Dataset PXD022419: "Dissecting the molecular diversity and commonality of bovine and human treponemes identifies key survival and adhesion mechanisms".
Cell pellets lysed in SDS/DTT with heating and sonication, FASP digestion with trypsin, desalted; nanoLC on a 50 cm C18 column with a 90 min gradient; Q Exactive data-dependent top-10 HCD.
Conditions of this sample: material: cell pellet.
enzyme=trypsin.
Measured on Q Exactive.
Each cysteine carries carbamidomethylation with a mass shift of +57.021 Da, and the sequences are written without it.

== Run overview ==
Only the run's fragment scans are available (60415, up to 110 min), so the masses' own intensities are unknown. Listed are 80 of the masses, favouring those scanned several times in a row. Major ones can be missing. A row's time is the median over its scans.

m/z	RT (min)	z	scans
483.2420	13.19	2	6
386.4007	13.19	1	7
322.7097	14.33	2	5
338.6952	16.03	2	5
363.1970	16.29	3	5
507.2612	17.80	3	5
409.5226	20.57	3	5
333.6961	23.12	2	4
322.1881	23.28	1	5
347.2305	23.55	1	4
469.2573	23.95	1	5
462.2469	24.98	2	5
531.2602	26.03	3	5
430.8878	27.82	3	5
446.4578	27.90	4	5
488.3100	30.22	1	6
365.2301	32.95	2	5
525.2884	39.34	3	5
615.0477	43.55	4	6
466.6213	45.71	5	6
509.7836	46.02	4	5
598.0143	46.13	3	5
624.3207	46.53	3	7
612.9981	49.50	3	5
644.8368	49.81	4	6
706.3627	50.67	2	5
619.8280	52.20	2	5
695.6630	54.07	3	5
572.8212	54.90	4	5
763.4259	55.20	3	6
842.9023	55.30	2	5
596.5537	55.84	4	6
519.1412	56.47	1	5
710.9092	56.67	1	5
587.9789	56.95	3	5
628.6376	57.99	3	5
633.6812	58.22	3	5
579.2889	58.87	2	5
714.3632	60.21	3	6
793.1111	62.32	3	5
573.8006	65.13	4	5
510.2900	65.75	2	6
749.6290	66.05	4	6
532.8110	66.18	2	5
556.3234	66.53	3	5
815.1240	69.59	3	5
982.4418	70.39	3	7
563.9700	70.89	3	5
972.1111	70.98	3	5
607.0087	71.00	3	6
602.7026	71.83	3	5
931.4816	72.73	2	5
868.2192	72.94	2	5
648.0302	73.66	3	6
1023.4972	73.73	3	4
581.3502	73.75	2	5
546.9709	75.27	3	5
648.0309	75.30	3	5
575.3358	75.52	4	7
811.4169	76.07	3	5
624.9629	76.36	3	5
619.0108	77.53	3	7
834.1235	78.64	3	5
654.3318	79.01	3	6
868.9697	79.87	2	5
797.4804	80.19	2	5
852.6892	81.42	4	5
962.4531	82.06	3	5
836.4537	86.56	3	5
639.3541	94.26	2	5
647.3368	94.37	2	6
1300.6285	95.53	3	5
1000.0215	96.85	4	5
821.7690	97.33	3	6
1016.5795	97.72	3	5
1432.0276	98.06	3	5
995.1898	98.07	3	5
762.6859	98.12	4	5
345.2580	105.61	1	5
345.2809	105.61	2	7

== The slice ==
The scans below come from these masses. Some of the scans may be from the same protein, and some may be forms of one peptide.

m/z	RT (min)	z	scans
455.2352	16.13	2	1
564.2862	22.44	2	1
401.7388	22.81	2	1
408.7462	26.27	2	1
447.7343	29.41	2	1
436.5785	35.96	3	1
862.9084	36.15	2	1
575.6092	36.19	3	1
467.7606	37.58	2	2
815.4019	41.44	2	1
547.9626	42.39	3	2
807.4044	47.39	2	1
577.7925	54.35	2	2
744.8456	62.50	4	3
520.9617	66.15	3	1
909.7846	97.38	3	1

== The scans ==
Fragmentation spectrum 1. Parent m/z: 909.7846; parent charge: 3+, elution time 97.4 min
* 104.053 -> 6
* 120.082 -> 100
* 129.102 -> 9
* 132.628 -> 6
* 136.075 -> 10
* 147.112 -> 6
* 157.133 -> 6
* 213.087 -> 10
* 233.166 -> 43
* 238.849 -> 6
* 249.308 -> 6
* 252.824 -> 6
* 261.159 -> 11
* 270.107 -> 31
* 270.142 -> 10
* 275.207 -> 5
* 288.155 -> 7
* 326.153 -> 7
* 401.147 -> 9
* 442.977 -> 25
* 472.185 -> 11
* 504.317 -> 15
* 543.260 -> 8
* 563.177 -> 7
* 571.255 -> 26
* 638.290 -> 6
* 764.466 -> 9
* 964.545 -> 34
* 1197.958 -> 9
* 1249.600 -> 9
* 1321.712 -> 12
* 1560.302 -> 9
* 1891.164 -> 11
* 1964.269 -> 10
Fragment matches: 104.053 (M immonium); 120.082 (F immonium); 129.102 (y1-H2O); 147.112 (y1); 213.087 (int. PD); 233.166 (a2); 261.159 (b2); 270.107 (int. PDG); 275.207 (y2); 401.147 (int. PDGM); 472.185 (int. PDGMA); 504.317 (y4); 571.255 (int. PDGMAV); 764.466 (y6); 964.545 (y8)
Candidates:
* FLPDGMAVSEDLMDEIAEFLTQKK (0.90)

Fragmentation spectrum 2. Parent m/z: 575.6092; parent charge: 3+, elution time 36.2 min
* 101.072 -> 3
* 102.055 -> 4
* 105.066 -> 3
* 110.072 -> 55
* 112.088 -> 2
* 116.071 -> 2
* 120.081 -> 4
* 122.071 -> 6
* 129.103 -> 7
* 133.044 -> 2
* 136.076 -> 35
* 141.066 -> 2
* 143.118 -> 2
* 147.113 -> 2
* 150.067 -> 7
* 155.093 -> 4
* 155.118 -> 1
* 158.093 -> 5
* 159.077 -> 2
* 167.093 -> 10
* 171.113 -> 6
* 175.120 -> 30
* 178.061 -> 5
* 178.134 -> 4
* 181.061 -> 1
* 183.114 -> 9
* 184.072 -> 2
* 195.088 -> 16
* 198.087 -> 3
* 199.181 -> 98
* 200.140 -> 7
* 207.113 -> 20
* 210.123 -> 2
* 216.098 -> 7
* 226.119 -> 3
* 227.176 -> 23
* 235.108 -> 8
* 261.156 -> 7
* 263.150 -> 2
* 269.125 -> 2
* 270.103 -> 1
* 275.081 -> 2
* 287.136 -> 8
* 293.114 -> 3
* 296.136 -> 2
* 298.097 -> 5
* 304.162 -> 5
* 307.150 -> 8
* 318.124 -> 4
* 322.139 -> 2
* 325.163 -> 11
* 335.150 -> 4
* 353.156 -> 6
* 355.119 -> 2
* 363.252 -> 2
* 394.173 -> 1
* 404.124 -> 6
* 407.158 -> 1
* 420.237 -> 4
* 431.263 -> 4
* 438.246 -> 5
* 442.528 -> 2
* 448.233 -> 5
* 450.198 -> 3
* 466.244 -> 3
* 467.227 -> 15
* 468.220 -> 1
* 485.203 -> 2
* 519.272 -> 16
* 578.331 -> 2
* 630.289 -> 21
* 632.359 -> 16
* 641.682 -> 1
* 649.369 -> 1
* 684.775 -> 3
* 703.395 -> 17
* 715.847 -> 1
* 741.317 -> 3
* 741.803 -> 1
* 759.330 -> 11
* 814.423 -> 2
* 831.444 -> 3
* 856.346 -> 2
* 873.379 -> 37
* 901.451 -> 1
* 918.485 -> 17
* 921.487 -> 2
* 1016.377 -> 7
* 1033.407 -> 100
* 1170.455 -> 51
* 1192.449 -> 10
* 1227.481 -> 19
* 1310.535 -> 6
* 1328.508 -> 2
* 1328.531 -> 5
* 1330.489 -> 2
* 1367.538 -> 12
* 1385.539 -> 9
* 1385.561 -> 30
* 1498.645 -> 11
Fragment matches: 102.055 (E immonium); 110.072 (H immonium); 112.088 (R-NH3 immonium); 133.044 (C(cam) immonium); 136.076 (Y immonium); 141.066 (int. GT-H2O); 143.118 (int. IG-CO); 158.093 (y1-NH3); 159.077 (int. GT); 167.093 (int. GH-CO); 171.113 (int. IG); 175.120 (y1); 195.088 (int. GH); 198.087 (int. GTG-H2O); 199.181 (a2); 216.098 (int. GTG); 227.176 (b2); 270.103 (int. HC-CO); 275.081 (int. CN); 287.136 (y2-NH3); 293.114 (int. EY); 296.136 (int. TGH); 298.097 (int. HC); 304.162 (y2); 353.156 (int. GTGH); 355.119 (int. GHC); 404.124 (int. CNE); 407.158 (int. NEY); 450.198 (y3-NH3); 467.227 (y3); 630.289 (y4); 684.775 (y11-NH3²⁺); 741.317 (y5-H2O); 759.330 (y5); 856.346 (y6-NH3); 873.379 (y6); 1016.377 (y7-NH3); 1033.407 (y7); 1170.455 (y8); 1227.481 (y9); 1310.535 (y10-H2O); 1328.531 (y10); 1367.538 (y11-H2O); 1385.561 (y11); 1498.645 (y12)
Candidates:
* IIIGTGHCNEYYER (0.99)

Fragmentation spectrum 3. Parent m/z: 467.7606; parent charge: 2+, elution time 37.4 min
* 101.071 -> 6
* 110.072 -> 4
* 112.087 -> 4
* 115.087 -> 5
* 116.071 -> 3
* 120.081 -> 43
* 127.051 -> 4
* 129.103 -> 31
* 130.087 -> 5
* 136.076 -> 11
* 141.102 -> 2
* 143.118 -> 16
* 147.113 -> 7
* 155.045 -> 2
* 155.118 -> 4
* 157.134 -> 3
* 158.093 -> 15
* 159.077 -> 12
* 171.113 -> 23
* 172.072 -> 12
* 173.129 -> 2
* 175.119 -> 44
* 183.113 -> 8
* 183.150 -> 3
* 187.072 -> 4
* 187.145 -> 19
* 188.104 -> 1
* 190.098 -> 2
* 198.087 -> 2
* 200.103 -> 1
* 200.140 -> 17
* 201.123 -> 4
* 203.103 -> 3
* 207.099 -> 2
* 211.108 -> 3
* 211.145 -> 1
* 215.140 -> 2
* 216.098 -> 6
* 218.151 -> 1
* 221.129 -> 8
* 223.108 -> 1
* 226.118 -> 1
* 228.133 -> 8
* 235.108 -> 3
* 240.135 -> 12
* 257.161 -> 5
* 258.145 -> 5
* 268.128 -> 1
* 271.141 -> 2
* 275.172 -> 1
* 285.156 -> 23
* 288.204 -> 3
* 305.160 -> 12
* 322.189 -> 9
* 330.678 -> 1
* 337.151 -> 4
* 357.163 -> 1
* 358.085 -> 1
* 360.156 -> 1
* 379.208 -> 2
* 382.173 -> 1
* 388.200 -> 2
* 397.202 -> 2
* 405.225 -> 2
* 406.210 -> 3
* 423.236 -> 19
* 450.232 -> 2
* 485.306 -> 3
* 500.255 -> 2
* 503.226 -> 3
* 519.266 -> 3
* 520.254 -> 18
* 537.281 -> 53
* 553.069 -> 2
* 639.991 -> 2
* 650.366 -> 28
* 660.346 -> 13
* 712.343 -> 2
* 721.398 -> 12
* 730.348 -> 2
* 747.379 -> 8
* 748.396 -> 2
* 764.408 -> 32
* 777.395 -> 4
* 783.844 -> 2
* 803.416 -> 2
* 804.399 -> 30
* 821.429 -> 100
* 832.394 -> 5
Fragment matches: 112.087 (R-NH3 immonium); 120.081 (F immonium); 143.118 (a2); 158.093 (y1-NH3); 171.113 (b2); 172.072 (int. GN); 175.119 (y1); 188.104 (int. NT-CO); 198.087 (int. NT-H2O); 200.140 (int. NL-CO); 216.098 (int. NT); 228.133 (int. NL); 257.161 (a3); 268.128 (b3-NH3); 285.156 (b3); 305.160 (y2-NH3); 322.189 (y2); 405.225 (y3-H2O); 406.210 (y3-NH3); 423.236 (y3); 519.266 (y4-H2O); 520.254 (y4-NH3); 537.281 (y4); 650.366 (y5); 747.379 (y6-NH3); 764.408 (y6); 803.416 (y7-H2O); 804.399 (y7-NH3); 821.429 (y7)
Candidates:
* LGNLNTFR (0.99)

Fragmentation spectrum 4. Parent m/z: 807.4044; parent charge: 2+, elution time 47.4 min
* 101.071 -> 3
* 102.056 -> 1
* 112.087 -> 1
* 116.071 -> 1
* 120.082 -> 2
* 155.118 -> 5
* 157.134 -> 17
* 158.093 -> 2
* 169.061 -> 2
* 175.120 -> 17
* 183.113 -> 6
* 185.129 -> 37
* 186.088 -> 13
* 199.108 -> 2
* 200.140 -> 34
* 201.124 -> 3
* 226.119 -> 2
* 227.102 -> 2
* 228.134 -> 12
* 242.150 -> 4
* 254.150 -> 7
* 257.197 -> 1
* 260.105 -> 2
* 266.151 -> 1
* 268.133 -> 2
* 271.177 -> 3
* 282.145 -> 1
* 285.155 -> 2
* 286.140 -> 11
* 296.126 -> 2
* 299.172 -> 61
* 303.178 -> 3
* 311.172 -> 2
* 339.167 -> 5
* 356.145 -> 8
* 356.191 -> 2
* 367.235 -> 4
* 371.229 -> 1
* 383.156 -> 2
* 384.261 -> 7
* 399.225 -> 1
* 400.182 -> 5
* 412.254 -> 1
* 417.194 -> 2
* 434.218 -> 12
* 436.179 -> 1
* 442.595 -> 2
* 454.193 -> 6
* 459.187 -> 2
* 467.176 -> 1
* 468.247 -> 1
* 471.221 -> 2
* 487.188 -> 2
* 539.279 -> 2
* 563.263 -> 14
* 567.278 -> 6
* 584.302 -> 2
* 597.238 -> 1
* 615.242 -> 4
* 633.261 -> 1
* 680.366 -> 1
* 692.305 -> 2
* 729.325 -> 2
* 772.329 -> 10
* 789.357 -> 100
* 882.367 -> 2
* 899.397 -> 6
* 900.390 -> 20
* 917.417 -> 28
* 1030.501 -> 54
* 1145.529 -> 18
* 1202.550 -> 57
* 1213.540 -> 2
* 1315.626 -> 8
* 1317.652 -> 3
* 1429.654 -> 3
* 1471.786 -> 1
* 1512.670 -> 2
Fragment matches: 101.071 (Q immonium); 102.056 (E immonium); 112.087 (R-NH3 immonium); 157.134 (a2); 158.093 (y1-NH3); 175.120 (y1); 185.129 (b2); 186.088 (int. AN); 199.108 (int. PE-CO); 200.140 (int. NI-CO); 226.119 (int. QP); 227.102 (int. PE); 228.134 (int. NI); 242.150 (int. IQ); 260.105 (int. MQ); 271.177 (a3); 282.145 (b3-NH3); 285.155 (int. NIG); 286.140 (int. IGD); 299.172 (b3); 303.178 (y2); 356.145 (int. PEE); 356.191 (int. ANIG); 384.261 (a4); 399.225 (int. IGDI); 400.182 (int. NIGD); 412.254 (b4); 417.194 (y3-NH3); 434.218 (y3); 468.247 (int. IQPE); 487.188 (int. PEEM); 563.263 (y4); 567.278 (b6-NH3); 584.302 (b6); 615.242 (int. PEEMQ); 680.366 (b7-NH3); 692.305 (y5); 772.329 (y6-NH3); 789.357 (y6); 900.390 (y7-NH3); 917.417 (y7); 1030.501 (y8); 1145.529 (y9); 1202.550 (y10); 1315.626 (y11)
Candidates:
* IANIGDIQPEEMQR (0.99)

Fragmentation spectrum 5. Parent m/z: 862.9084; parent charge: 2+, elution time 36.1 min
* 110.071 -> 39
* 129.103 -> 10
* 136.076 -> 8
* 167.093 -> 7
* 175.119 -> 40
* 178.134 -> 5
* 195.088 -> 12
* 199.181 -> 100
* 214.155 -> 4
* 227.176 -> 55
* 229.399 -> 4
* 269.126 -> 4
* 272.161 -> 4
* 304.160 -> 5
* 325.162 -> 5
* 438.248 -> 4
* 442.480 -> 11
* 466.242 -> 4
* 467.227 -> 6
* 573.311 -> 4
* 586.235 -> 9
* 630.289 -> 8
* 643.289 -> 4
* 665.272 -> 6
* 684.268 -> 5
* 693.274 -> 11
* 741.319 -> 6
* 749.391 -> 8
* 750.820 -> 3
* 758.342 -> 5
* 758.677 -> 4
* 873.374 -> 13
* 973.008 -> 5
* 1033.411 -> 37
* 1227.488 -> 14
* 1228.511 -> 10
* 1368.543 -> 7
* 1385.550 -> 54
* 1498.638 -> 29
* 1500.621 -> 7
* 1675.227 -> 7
Same neutral mass as scan 2, at another charge and at about the same time. Shared peaks include that scan's y2, y3, y4, y6, y7, y9, y11 and y12.
Fragment matches: 110.071 (H immonium); 136.076 (Y immonium); 167.093 (int. GH-CO); 175.119 (y1); 195.088 (int. GH); 199.181 (a2); 227.176 (b2); 272.161 (int. IGT); 304.160 (y2); 467.227 (y3); 630.289 (y4); 684.268 (y11-H2O²⁺); 693.274 (y11²⁺); 741.319 (y5-H2O); 873.374 (y6); 1033.411 (y7); 1227.488 (y9); 1368.543 (y11-NH3); 1385.550 (y11); 1498.638 (y12)
Candidates:
* IIIGTGHCNEYYER (0.99)

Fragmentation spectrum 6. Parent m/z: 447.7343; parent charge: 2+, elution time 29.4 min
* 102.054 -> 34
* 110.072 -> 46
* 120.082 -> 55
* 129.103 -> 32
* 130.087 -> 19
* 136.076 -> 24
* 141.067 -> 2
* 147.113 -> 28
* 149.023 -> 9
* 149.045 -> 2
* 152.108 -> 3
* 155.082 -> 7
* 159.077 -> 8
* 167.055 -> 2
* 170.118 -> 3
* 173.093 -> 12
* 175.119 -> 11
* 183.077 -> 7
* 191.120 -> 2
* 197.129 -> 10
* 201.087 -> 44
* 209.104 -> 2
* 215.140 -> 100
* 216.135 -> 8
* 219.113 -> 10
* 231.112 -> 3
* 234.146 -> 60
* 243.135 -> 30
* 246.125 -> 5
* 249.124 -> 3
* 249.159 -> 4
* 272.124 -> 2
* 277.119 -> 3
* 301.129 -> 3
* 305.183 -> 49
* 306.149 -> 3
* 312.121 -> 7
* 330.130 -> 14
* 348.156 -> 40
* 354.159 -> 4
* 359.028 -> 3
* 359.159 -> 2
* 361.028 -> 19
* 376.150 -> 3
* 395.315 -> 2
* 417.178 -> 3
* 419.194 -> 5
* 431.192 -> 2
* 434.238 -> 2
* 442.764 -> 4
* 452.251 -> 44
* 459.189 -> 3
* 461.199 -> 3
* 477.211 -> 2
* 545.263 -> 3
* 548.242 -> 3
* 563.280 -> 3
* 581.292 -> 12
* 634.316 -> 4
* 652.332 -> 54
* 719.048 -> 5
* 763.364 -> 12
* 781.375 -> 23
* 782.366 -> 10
Fragment matches: 102.054 (E immonium); 120.082 (F immonium); 129.103 (y1-H2O); 130.087 (y1-NH3); 141.067 (int. AS-H2O); 147.113 (y1); 159.077 (int. AS); 173.093 (int. EA-CO); 183.077 (int. EA-H2O); 191.120 (int. FA-CO); 201.087 (int. EA); 215.140 (a2); 216.135 (y2-H2O); 219.113 (int. FA); 234.146 (y2); 243.135 (b2); 249.124 (int. EF-CO); 277.119 (int. EF); 305.183 (y3); 312.121 (int. EAE-H2O); 330.130 (int. EAE); 348.156 (int. AEF); 419.194 (int. AEFA); 434.238 (y4-H2O); 452.251 (y4); 563.280 (y5-H2O); 581.292 (y5); 634.316 (y6-H2O); 652.332 (y6); 763.364 (y7-H2O); 781.375 (y7)
Candidates:
* LEAEFASK (0.99)

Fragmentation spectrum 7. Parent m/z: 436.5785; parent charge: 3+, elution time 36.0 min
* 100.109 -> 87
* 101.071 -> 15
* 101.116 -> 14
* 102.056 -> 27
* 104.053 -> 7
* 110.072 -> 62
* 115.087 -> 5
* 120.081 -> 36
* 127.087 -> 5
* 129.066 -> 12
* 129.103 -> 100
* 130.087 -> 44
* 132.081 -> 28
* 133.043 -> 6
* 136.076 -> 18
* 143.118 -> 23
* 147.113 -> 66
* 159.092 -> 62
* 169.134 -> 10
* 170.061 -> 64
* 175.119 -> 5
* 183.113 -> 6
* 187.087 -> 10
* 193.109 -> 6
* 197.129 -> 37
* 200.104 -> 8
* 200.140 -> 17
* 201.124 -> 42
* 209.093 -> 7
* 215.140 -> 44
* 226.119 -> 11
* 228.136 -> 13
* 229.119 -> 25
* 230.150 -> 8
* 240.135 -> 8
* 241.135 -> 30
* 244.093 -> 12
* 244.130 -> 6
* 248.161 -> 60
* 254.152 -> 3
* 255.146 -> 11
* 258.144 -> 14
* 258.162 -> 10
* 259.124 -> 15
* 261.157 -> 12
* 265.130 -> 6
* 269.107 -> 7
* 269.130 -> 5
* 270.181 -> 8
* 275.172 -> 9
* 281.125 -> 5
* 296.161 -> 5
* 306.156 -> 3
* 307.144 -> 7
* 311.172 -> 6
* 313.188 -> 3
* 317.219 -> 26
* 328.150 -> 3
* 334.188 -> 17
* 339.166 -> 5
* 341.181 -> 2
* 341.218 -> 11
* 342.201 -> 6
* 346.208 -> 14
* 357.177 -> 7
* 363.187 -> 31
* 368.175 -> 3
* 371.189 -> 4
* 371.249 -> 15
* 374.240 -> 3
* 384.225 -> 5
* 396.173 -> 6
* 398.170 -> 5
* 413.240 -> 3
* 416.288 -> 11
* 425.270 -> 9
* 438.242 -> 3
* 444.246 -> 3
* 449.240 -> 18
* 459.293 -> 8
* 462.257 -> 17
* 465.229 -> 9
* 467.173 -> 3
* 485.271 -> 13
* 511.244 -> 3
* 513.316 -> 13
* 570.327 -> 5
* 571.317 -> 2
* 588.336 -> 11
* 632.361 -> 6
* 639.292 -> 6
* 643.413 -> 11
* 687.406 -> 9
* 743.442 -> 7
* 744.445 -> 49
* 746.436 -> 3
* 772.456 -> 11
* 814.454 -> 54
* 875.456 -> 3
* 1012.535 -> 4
Fragment matches: 101.071 (Q immonium); 102.056 (E immonium); 104.053 (M immonium); 110.072 (H immonium); 129.103 (y1-H2O); 130.087 (y1-NH3); 147.113 (y1); 169.134 (a2); 197.129 (b2); 244.130 (y2-NH3); 261.157 (y2); 374.240 (y3); 438.242 (y7²⁺); 485.271 (y4-NH3); 875.456 (y7); 1012.535 (y8)
Candidates:
* VPVHMIEQINK (0.98)
Probably co-isolated: VENLVGIK [z=2] - 229.119 (b2); 317.219 (y3); 416.288 (y4); 643.413 (y6); 772.456 (y7)

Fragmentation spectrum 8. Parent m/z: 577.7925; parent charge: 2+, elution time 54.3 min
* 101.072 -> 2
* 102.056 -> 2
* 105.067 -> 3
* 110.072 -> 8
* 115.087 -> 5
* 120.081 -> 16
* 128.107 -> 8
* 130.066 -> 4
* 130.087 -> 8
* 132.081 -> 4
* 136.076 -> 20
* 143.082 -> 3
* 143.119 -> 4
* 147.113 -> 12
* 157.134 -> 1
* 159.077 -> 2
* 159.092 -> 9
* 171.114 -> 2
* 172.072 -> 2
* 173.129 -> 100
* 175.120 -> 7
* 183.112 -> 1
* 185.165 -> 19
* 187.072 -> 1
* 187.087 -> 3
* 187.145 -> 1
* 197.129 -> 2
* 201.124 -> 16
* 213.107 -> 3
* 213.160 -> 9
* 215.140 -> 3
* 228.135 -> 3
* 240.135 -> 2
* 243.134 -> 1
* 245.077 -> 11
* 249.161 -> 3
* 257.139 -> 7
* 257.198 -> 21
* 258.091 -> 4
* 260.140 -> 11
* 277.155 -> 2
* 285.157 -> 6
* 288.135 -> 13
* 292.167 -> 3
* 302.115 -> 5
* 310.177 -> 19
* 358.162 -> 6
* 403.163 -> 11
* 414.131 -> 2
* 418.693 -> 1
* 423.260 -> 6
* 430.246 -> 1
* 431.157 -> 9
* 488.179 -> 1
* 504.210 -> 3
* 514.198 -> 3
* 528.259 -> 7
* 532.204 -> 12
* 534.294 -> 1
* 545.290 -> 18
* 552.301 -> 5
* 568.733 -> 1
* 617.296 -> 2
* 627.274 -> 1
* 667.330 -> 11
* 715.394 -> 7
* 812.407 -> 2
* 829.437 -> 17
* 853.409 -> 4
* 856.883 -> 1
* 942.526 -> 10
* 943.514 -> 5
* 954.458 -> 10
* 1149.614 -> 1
Fragment matches: 102.056 (E immonium); 130.087 (y1-NH3); 136.076 (Y immonium); 147.113 (y1); 159.092 (W immonium); 173.129 (a2); 183.112 (b2-H2O); 187.145 (int. IT-CO); 197.129 (int. IT-H2O); 201.124 (b2); 215.140 (int. IT); 243.134 (int. EI); 245.077 (int. DE); 249.161 (int. IY-CO); 260.140 (int. TW-CO); 277.155 (int. IY); 288.135 (int. TW); 292.167 (y2-H2O); 302.115 (int. WD); 310.177 (y2); 358.162 (int. DEI); 403.163 (int. TWD); 418.693 (y6-NH3²⁺); 423.260 (y3); 431.157 (int. WDE); 532.204 (int. TWDE); 534.294 (y4-H2O); 552.301 (y4); 667.330 (y5); 853.409 (y6); 954.458 (y7)
Candidates:
* SITWDEIYK (0.99)
Probably co-isolated: IVINGIPCLR [z=2] - 175.120 (y1); 213.160 (b2); 545.290 (y4); 715.394 (y6); 829.437 (y7); 942.526 (y8)

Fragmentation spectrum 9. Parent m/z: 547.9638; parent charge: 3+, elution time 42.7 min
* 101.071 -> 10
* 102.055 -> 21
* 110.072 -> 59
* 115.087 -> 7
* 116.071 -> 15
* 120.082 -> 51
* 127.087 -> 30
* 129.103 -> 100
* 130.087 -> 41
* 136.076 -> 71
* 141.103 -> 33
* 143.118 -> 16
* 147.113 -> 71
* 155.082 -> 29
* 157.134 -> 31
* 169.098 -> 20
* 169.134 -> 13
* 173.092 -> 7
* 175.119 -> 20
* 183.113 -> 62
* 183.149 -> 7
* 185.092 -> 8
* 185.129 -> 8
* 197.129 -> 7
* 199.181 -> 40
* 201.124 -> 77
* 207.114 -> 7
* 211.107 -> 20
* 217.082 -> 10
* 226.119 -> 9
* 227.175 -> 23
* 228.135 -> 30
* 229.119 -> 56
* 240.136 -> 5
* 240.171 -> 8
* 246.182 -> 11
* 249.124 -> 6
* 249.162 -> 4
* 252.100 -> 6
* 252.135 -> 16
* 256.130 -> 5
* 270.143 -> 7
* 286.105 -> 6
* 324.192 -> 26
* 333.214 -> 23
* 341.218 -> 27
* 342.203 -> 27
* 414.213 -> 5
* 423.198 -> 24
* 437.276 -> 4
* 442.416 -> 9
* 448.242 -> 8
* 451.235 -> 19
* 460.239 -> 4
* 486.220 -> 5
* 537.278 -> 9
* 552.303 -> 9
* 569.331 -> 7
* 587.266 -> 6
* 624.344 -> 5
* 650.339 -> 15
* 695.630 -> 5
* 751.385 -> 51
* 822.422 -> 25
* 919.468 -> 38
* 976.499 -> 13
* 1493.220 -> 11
Fragment matches: 102.055 (a1); 129.103 (y1-H2O); 130.087 (y1-NH3); 147.113 (y1); 201.124 (a2); 211.107 (b2-H2O); 226.119 (int. GPA); 229.119 (b2); 246.182 (y2); 252.135 (int. PGP); 270.143 (int. PAT); 324.192 (b3-H2O); 333.214 (y3); 341.218 (int. LLN); 342.203 (b3); 437.276 (b4-H2O); 448.242 (y4); 451.235 (y9-H2O²⁺); 460.239 (y9²⁺); 537.278 (y11²⁺); 552.303 (b5-NH3); 569.331 (b5); 587.266 (int. PATTTD); 650.339 (y6); 751.385 (y7); 822.422 (y8); 919.468 (y9); 976.499 (y10)
Candidates:
* EVLLNPGPATTTDSVK (0.99)

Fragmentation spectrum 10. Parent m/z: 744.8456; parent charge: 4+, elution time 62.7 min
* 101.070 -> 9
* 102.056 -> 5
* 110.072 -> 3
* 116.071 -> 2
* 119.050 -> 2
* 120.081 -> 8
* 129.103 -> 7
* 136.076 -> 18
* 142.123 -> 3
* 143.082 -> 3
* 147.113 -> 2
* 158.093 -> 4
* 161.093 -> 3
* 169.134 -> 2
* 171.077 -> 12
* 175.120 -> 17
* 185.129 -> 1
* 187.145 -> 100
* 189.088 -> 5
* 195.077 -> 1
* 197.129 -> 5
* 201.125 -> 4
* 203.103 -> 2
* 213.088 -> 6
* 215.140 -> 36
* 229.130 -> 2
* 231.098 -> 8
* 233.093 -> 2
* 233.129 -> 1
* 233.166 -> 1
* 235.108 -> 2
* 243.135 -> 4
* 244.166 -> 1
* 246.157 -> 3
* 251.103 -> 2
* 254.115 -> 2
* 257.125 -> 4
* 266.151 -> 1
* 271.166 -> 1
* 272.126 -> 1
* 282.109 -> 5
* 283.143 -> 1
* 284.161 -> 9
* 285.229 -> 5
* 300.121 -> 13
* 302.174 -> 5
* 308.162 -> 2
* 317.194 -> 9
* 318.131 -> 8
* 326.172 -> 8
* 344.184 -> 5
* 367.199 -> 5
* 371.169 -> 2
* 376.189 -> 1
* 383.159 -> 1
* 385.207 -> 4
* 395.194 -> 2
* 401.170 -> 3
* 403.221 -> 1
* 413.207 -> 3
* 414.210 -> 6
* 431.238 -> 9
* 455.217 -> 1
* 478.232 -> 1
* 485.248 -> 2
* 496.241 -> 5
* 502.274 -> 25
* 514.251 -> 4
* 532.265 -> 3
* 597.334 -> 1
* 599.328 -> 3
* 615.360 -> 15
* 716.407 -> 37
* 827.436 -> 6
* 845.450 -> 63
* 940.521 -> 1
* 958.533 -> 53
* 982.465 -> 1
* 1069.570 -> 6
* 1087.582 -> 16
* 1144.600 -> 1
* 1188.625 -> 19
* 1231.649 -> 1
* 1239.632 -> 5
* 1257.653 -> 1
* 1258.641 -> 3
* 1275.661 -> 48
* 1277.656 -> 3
Fragment matches: no assignments
Candidates: not identified
Some peaks fit a peptide that may have been co-isolated: TLSTEIETLANAAR [z=2] - 175.120 (y1); 215.140 (b2); 246.157 (y2); 302.174 (b3); 317.194 (y3); 403.221 (b4); 431.238 (y4); 502.274 (y5); 532.265 (b5); 615.360 (y6); 716.407 (y7); 845.450 (y8); 958.533 (y9); 1087.582 (y10); 1188.625 (y11); 1275.661 (y12)

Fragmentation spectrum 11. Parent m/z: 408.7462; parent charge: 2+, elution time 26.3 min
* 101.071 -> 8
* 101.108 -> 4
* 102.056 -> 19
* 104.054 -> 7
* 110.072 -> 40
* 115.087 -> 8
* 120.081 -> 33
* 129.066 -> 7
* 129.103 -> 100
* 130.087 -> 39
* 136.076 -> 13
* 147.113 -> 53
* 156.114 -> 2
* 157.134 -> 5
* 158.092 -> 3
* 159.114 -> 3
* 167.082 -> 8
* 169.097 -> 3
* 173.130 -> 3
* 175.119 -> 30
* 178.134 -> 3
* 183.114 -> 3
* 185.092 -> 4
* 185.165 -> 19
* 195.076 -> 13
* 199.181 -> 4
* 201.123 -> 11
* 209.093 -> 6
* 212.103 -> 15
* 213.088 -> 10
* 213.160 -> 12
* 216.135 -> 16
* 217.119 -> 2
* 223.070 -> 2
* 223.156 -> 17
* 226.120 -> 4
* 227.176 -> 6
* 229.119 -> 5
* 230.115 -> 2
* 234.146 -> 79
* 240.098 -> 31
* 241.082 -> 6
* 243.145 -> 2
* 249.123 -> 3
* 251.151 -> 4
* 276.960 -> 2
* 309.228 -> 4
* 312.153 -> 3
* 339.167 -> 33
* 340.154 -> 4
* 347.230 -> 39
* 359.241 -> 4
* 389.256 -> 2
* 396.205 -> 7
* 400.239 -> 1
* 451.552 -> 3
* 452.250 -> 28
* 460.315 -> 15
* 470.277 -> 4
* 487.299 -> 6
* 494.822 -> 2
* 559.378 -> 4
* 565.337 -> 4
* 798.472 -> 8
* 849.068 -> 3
Fragment matches: 101.071 (a1); 101.108 (K immonium); 102.056 (E immonium); 129.103 (y1-H2O); 130.087 (y1-NH3); 147.113 (y1); 173.130 (int. LS-CO); 183.114 (int. LS-H2O); 185.165 (int. VI-CO); 199.181 (int. IL-CO); 201.123 (int. LS); 213.160 (int. VI); 216.135 (y2-H2O); 217.119 (y2-NH3); 227.176 (int. IL); 229.119 (int. EV); 230.115 (a2); 234.146 (y2); 240.098 (b2-H2O); 241.082 (b2-NH3); 339.167 (b3-H2O); 340.154 (b3-NH3); 347.230 (y3); 452.250 (b4-H2O); 460.315 (y4); 559.378 (y5); 565.337 (b5-H2O)
Candidates:
* QEVILSK (0.99)

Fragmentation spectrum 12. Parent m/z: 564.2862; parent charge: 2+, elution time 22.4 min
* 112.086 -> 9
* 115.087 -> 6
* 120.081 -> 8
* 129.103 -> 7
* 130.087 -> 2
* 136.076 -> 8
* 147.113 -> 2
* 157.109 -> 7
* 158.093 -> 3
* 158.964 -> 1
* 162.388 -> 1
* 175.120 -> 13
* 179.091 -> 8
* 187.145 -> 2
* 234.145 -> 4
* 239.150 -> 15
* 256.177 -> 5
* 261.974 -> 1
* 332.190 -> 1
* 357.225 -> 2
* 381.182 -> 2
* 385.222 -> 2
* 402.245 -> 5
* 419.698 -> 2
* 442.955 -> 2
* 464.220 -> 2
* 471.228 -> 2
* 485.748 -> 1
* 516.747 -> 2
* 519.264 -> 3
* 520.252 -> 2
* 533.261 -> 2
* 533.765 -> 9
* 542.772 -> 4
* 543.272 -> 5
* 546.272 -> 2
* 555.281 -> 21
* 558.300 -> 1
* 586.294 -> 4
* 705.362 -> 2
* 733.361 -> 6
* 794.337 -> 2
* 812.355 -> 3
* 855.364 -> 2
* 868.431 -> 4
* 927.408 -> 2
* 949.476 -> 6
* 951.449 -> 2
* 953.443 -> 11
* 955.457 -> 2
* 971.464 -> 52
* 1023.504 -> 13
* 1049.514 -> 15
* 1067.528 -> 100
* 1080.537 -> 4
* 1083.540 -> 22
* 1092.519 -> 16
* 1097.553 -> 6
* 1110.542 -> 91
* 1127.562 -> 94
Fragment matches: no assignments
Candidates: unknown

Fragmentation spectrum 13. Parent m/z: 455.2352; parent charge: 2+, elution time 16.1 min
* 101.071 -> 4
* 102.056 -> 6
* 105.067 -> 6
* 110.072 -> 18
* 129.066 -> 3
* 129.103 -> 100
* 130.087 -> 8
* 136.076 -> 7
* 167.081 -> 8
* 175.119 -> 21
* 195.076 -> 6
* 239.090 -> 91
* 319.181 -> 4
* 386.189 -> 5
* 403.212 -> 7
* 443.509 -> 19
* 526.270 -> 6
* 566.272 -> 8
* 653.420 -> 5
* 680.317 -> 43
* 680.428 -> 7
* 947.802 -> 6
Fragment matches: 136.076 (Y immonium); 175.119 (y1); 386.189 (y3-NH3); 403.212 (y3); 566.272 (y4); 680.317 (y5)
Candidates:
* TKNYPMR (0.95)

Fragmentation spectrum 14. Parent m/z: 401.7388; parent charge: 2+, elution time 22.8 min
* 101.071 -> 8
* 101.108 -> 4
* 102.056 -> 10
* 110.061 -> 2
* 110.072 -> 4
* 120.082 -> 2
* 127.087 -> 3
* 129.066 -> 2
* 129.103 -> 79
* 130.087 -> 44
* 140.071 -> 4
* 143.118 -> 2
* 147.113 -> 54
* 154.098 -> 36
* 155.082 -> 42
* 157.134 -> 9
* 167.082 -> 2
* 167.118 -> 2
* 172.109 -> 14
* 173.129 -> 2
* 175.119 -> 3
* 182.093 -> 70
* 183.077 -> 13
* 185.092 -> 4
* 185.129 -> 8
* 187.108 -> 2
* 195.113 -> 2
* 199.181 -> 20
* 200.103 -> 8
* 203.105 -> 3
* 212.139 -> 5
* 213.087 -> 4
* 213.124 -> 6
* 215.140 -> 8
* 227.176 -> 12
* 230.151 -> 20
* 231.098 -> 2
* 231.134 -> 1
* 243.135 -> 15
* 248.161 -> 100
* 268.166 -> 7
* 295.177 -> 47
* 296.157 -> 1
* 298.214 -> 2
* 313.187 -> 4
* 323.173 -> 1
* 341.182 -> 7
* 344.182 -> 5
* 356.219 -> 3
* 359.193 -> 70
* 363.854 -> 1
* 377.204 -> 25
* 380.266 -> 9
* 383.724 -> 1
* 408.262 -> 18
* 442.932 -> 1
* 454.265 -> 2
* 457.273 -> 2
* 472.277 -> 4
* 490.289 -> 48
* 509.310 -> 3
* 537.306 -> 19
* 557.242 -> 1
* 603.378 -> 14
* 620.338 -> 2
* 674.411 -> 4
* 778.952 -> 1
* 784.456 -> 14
Fragment matches: 101.071 (a1); 101.108 (K immonium); 102.056 (E immonium); 129.103 (y1-H2O); 130.087 (y1-NH3); 147.113 (y1); 157.134 (int. AI-CO); 172.109 (a2); 182.093 (b2-H2O); 183.077 (b2-NH3); 185.129 (int. AI); 199.181 (int. II-CO); 200.103 (b2); 203.105 (int. ET-CO); 213.087 (int. ET-H2O); 215.140 (int. IE-CO); 227.176 (int. II); 230.151 (y2-H2O); 231.098 (int. ET); 231.134 (y2-NH3); 243.135 (int. IE); 248.161 (y2); 295.177 (b3-H2O); 298.214 (int. AII); 313.187 (b3); 344.182 (int. IET); 356.219 (int. IIE); 359.193 (y3-H2O); 377.204 (y3); 408.262 (b4-H2O); 472.277 (y4-H2O); 490.289 (y4); 537.306 (b5-H2O); 603.378 (y5); 674.411 (y6)
Candidates:
* QAIIETK (0.99)

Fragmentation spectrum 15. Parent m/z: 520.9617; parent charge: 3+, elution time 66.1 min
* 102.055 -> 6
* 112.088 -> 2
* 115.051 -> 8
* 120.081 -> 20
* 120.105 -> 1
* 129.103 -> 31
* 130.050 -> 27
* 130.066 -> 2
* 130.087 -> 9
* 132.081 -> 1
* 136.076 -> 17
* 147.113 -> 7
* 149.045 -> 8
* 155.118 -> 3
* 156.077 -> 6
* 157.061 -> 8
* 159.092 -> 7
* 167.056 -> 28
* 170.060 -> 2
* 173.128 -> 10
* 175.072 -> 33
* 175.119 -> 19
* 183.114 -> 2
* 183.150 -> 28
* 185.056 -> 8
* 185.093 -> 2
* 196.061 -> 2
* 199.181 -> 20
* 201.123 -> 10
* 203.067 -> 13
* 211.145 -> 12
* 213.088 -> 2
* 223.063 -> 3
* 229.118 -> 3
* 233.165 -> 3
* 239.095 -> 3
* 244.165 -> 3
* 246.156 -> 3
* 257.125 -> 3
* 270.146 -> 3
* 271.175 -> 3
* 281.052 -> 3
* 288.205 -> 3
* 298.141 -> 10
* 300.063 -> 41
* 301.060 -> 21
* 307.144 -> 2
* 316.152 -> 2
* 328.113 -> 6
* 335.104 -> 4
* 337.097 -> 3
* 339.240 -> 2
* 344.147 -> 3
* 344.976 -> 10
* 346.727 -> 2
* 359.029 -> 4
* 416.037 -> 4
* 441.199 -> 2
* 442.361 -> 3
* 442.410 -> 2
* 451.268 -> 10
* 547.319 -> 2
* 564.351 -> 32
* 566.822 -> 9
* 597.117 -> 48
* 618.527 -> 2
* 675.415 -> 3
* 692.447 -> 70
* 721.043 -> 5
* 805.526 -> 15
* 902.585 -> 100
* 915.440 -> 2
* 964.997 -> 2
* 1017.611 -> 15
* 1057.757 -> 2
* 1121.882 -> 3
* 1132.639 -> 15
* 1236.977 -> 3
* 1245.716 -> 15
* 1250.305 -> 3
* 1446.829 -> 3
Fragment matches: 112.088 (R-NH3 immonium); 136.076 (Y immonium); 173.128 (int. SL-CO); 175.072 (a2); 175.119 (y1); 183.114 (int. SL-H2O); 183.150 (int. PI-CO); 185.056 (b2-H2O); 185.093 (int. DP-CO); 201.123 (int. SL); 203.067 (b2); 211.145 (int. PI); 213.088 (int. DP); 229.118 (int. ID); 271.175 (y2-NH3); 288.205 (y2); 298.141 (b3-H2O); 316.152 (b3); 328.113 (int. DDP); 339.240 (int. PIK); 344.147 (int. IDD); 346.727 (y5²⁺); 441.199 (int. IDDP); 451.268 (y3); 564.351 (y4); 566.822 (y9²⁺); 675.415 (y5-NH3); 692.447 (y5); 805.526 (y6); 902.585 (y7); 1017.611 (y8); 1132.639 (y9); 1245.716 (y10)
Candidates:
* DSLIDDPIKLYLR (0.99)

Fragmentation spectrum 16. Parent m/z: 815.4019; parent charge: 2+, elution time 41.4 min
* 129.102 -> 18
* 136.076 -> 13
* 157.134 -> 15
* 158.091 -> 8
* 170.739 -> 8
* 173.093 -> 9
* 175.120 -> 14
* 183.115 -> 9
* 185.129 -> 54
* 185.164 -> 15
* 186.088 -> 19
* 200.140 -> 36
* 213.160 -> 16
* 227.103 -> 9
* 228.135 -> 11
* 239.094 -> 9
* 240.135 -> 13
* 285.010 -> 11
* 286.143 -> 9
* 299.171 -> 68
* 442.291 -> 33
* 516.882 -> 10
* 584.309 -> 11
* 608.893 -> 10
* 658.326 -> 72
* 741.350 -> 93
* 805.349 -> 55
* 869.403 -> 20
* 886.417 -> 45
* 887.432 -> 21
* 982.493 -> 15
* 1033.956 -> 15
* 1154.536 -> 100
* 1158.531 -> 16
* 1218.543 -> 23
Against scan 4, the neutral mass is about 15.99 Da heavier. Shared peaks include that scan's b2, b3, b6 and y1. Shifted by that mass: that scan's y6 to 805.349, y10 to 1218.543.
Fragment matches: 157.134 (a2); 158.091 (y1-NH3); 175.120 (y1); 185.129 (b2); 286.143 (int. IGD); 299.171 (b3); 584.309 (b6); 741.350 (y6-CH4SO); 805.349 (y6); 982.493 (y8-CH4SO); 1218.543 (y10)
Candidates:
* IANIGDIQPEEM[Oxidation]QR (0.90)

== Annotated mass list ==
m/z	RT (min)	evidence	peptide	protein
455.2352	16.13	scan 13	TKNYPMR	2-aminoethylphosphonate--pyruvate transaminase (A0A0B7GPP9)
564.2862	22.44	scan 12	unknown	-
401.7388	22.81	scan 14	QAIIETK	2-aminoethylphosphonate--pyruvate transaminase (A0A0B7GPP9)
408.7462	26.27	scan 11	QEVILSK	rpoD
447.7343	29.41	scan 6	LEAEFASK	2-aminoethylphosphonate--pyruvate transaminase (A0A0B7GPP9)
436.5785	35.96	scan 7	VPVHMIEQINK	rpoD
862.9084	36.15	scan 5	IIIGTGHCNEYYER	2-aminoethylphosphonate--pyruvate transaminase (A0A0B7GPP9)
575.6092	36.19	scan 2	IIIGTGHCNEYYER	2-aminoethylphosphonate--pyruvate transaminase (A0A0B7GPP9)
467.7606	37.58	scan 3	LGNLNTFR	2-aminoethylphosphonate--pyruvate transaminase (A0A0B7GPP9)
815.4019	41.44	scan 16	IANIGDIQPEEM[Oxidation]QR	2-aminoethylphosphonate--pyruvate transaminase (A0A0B7GPP9)
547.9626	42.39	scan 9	EVLLNPGPATTTDSVK	2-aminoethylphosphonate--pyruvate transaminase (A0A0B7GPP9)
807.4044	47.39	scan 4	IANIGDIQPEEMQR	2-aminoethylphosphonate--pyruvate transaminase (A0A0B7GPP9)
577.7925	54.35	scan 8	SITWDEIYK	rpoD
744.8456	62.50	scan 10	unknown	-
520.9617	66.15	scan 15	DSLIDDPIKLYLR	rpoD
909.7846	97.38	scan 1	FLPDGMAVSEDLMDEIAEFLTQKK	rpoD

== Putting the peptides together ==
- Scans 1, 7, 8, 11 and 15: 5 peptides of RNA polymerase sigma factor RpoD (rpoD, A0A0B7GRD2, Treponema phagedenis). These scans cover residues 22-54, 106-118, 130-136 and 443-453 of its 604 residues.
- Scans 2, 3, 4, 5, 6, 9, 13, 14 and 16: 7 peptides of 2-aminoethylphosphonate--pyruvate transaminase (FUT82_08635, A0A0B7GPP9, Treponema phagedenis). These scans cover residues 51-64, 250-265, 371-378, 462-468, 501-507 and 579-600 of its 614 residues.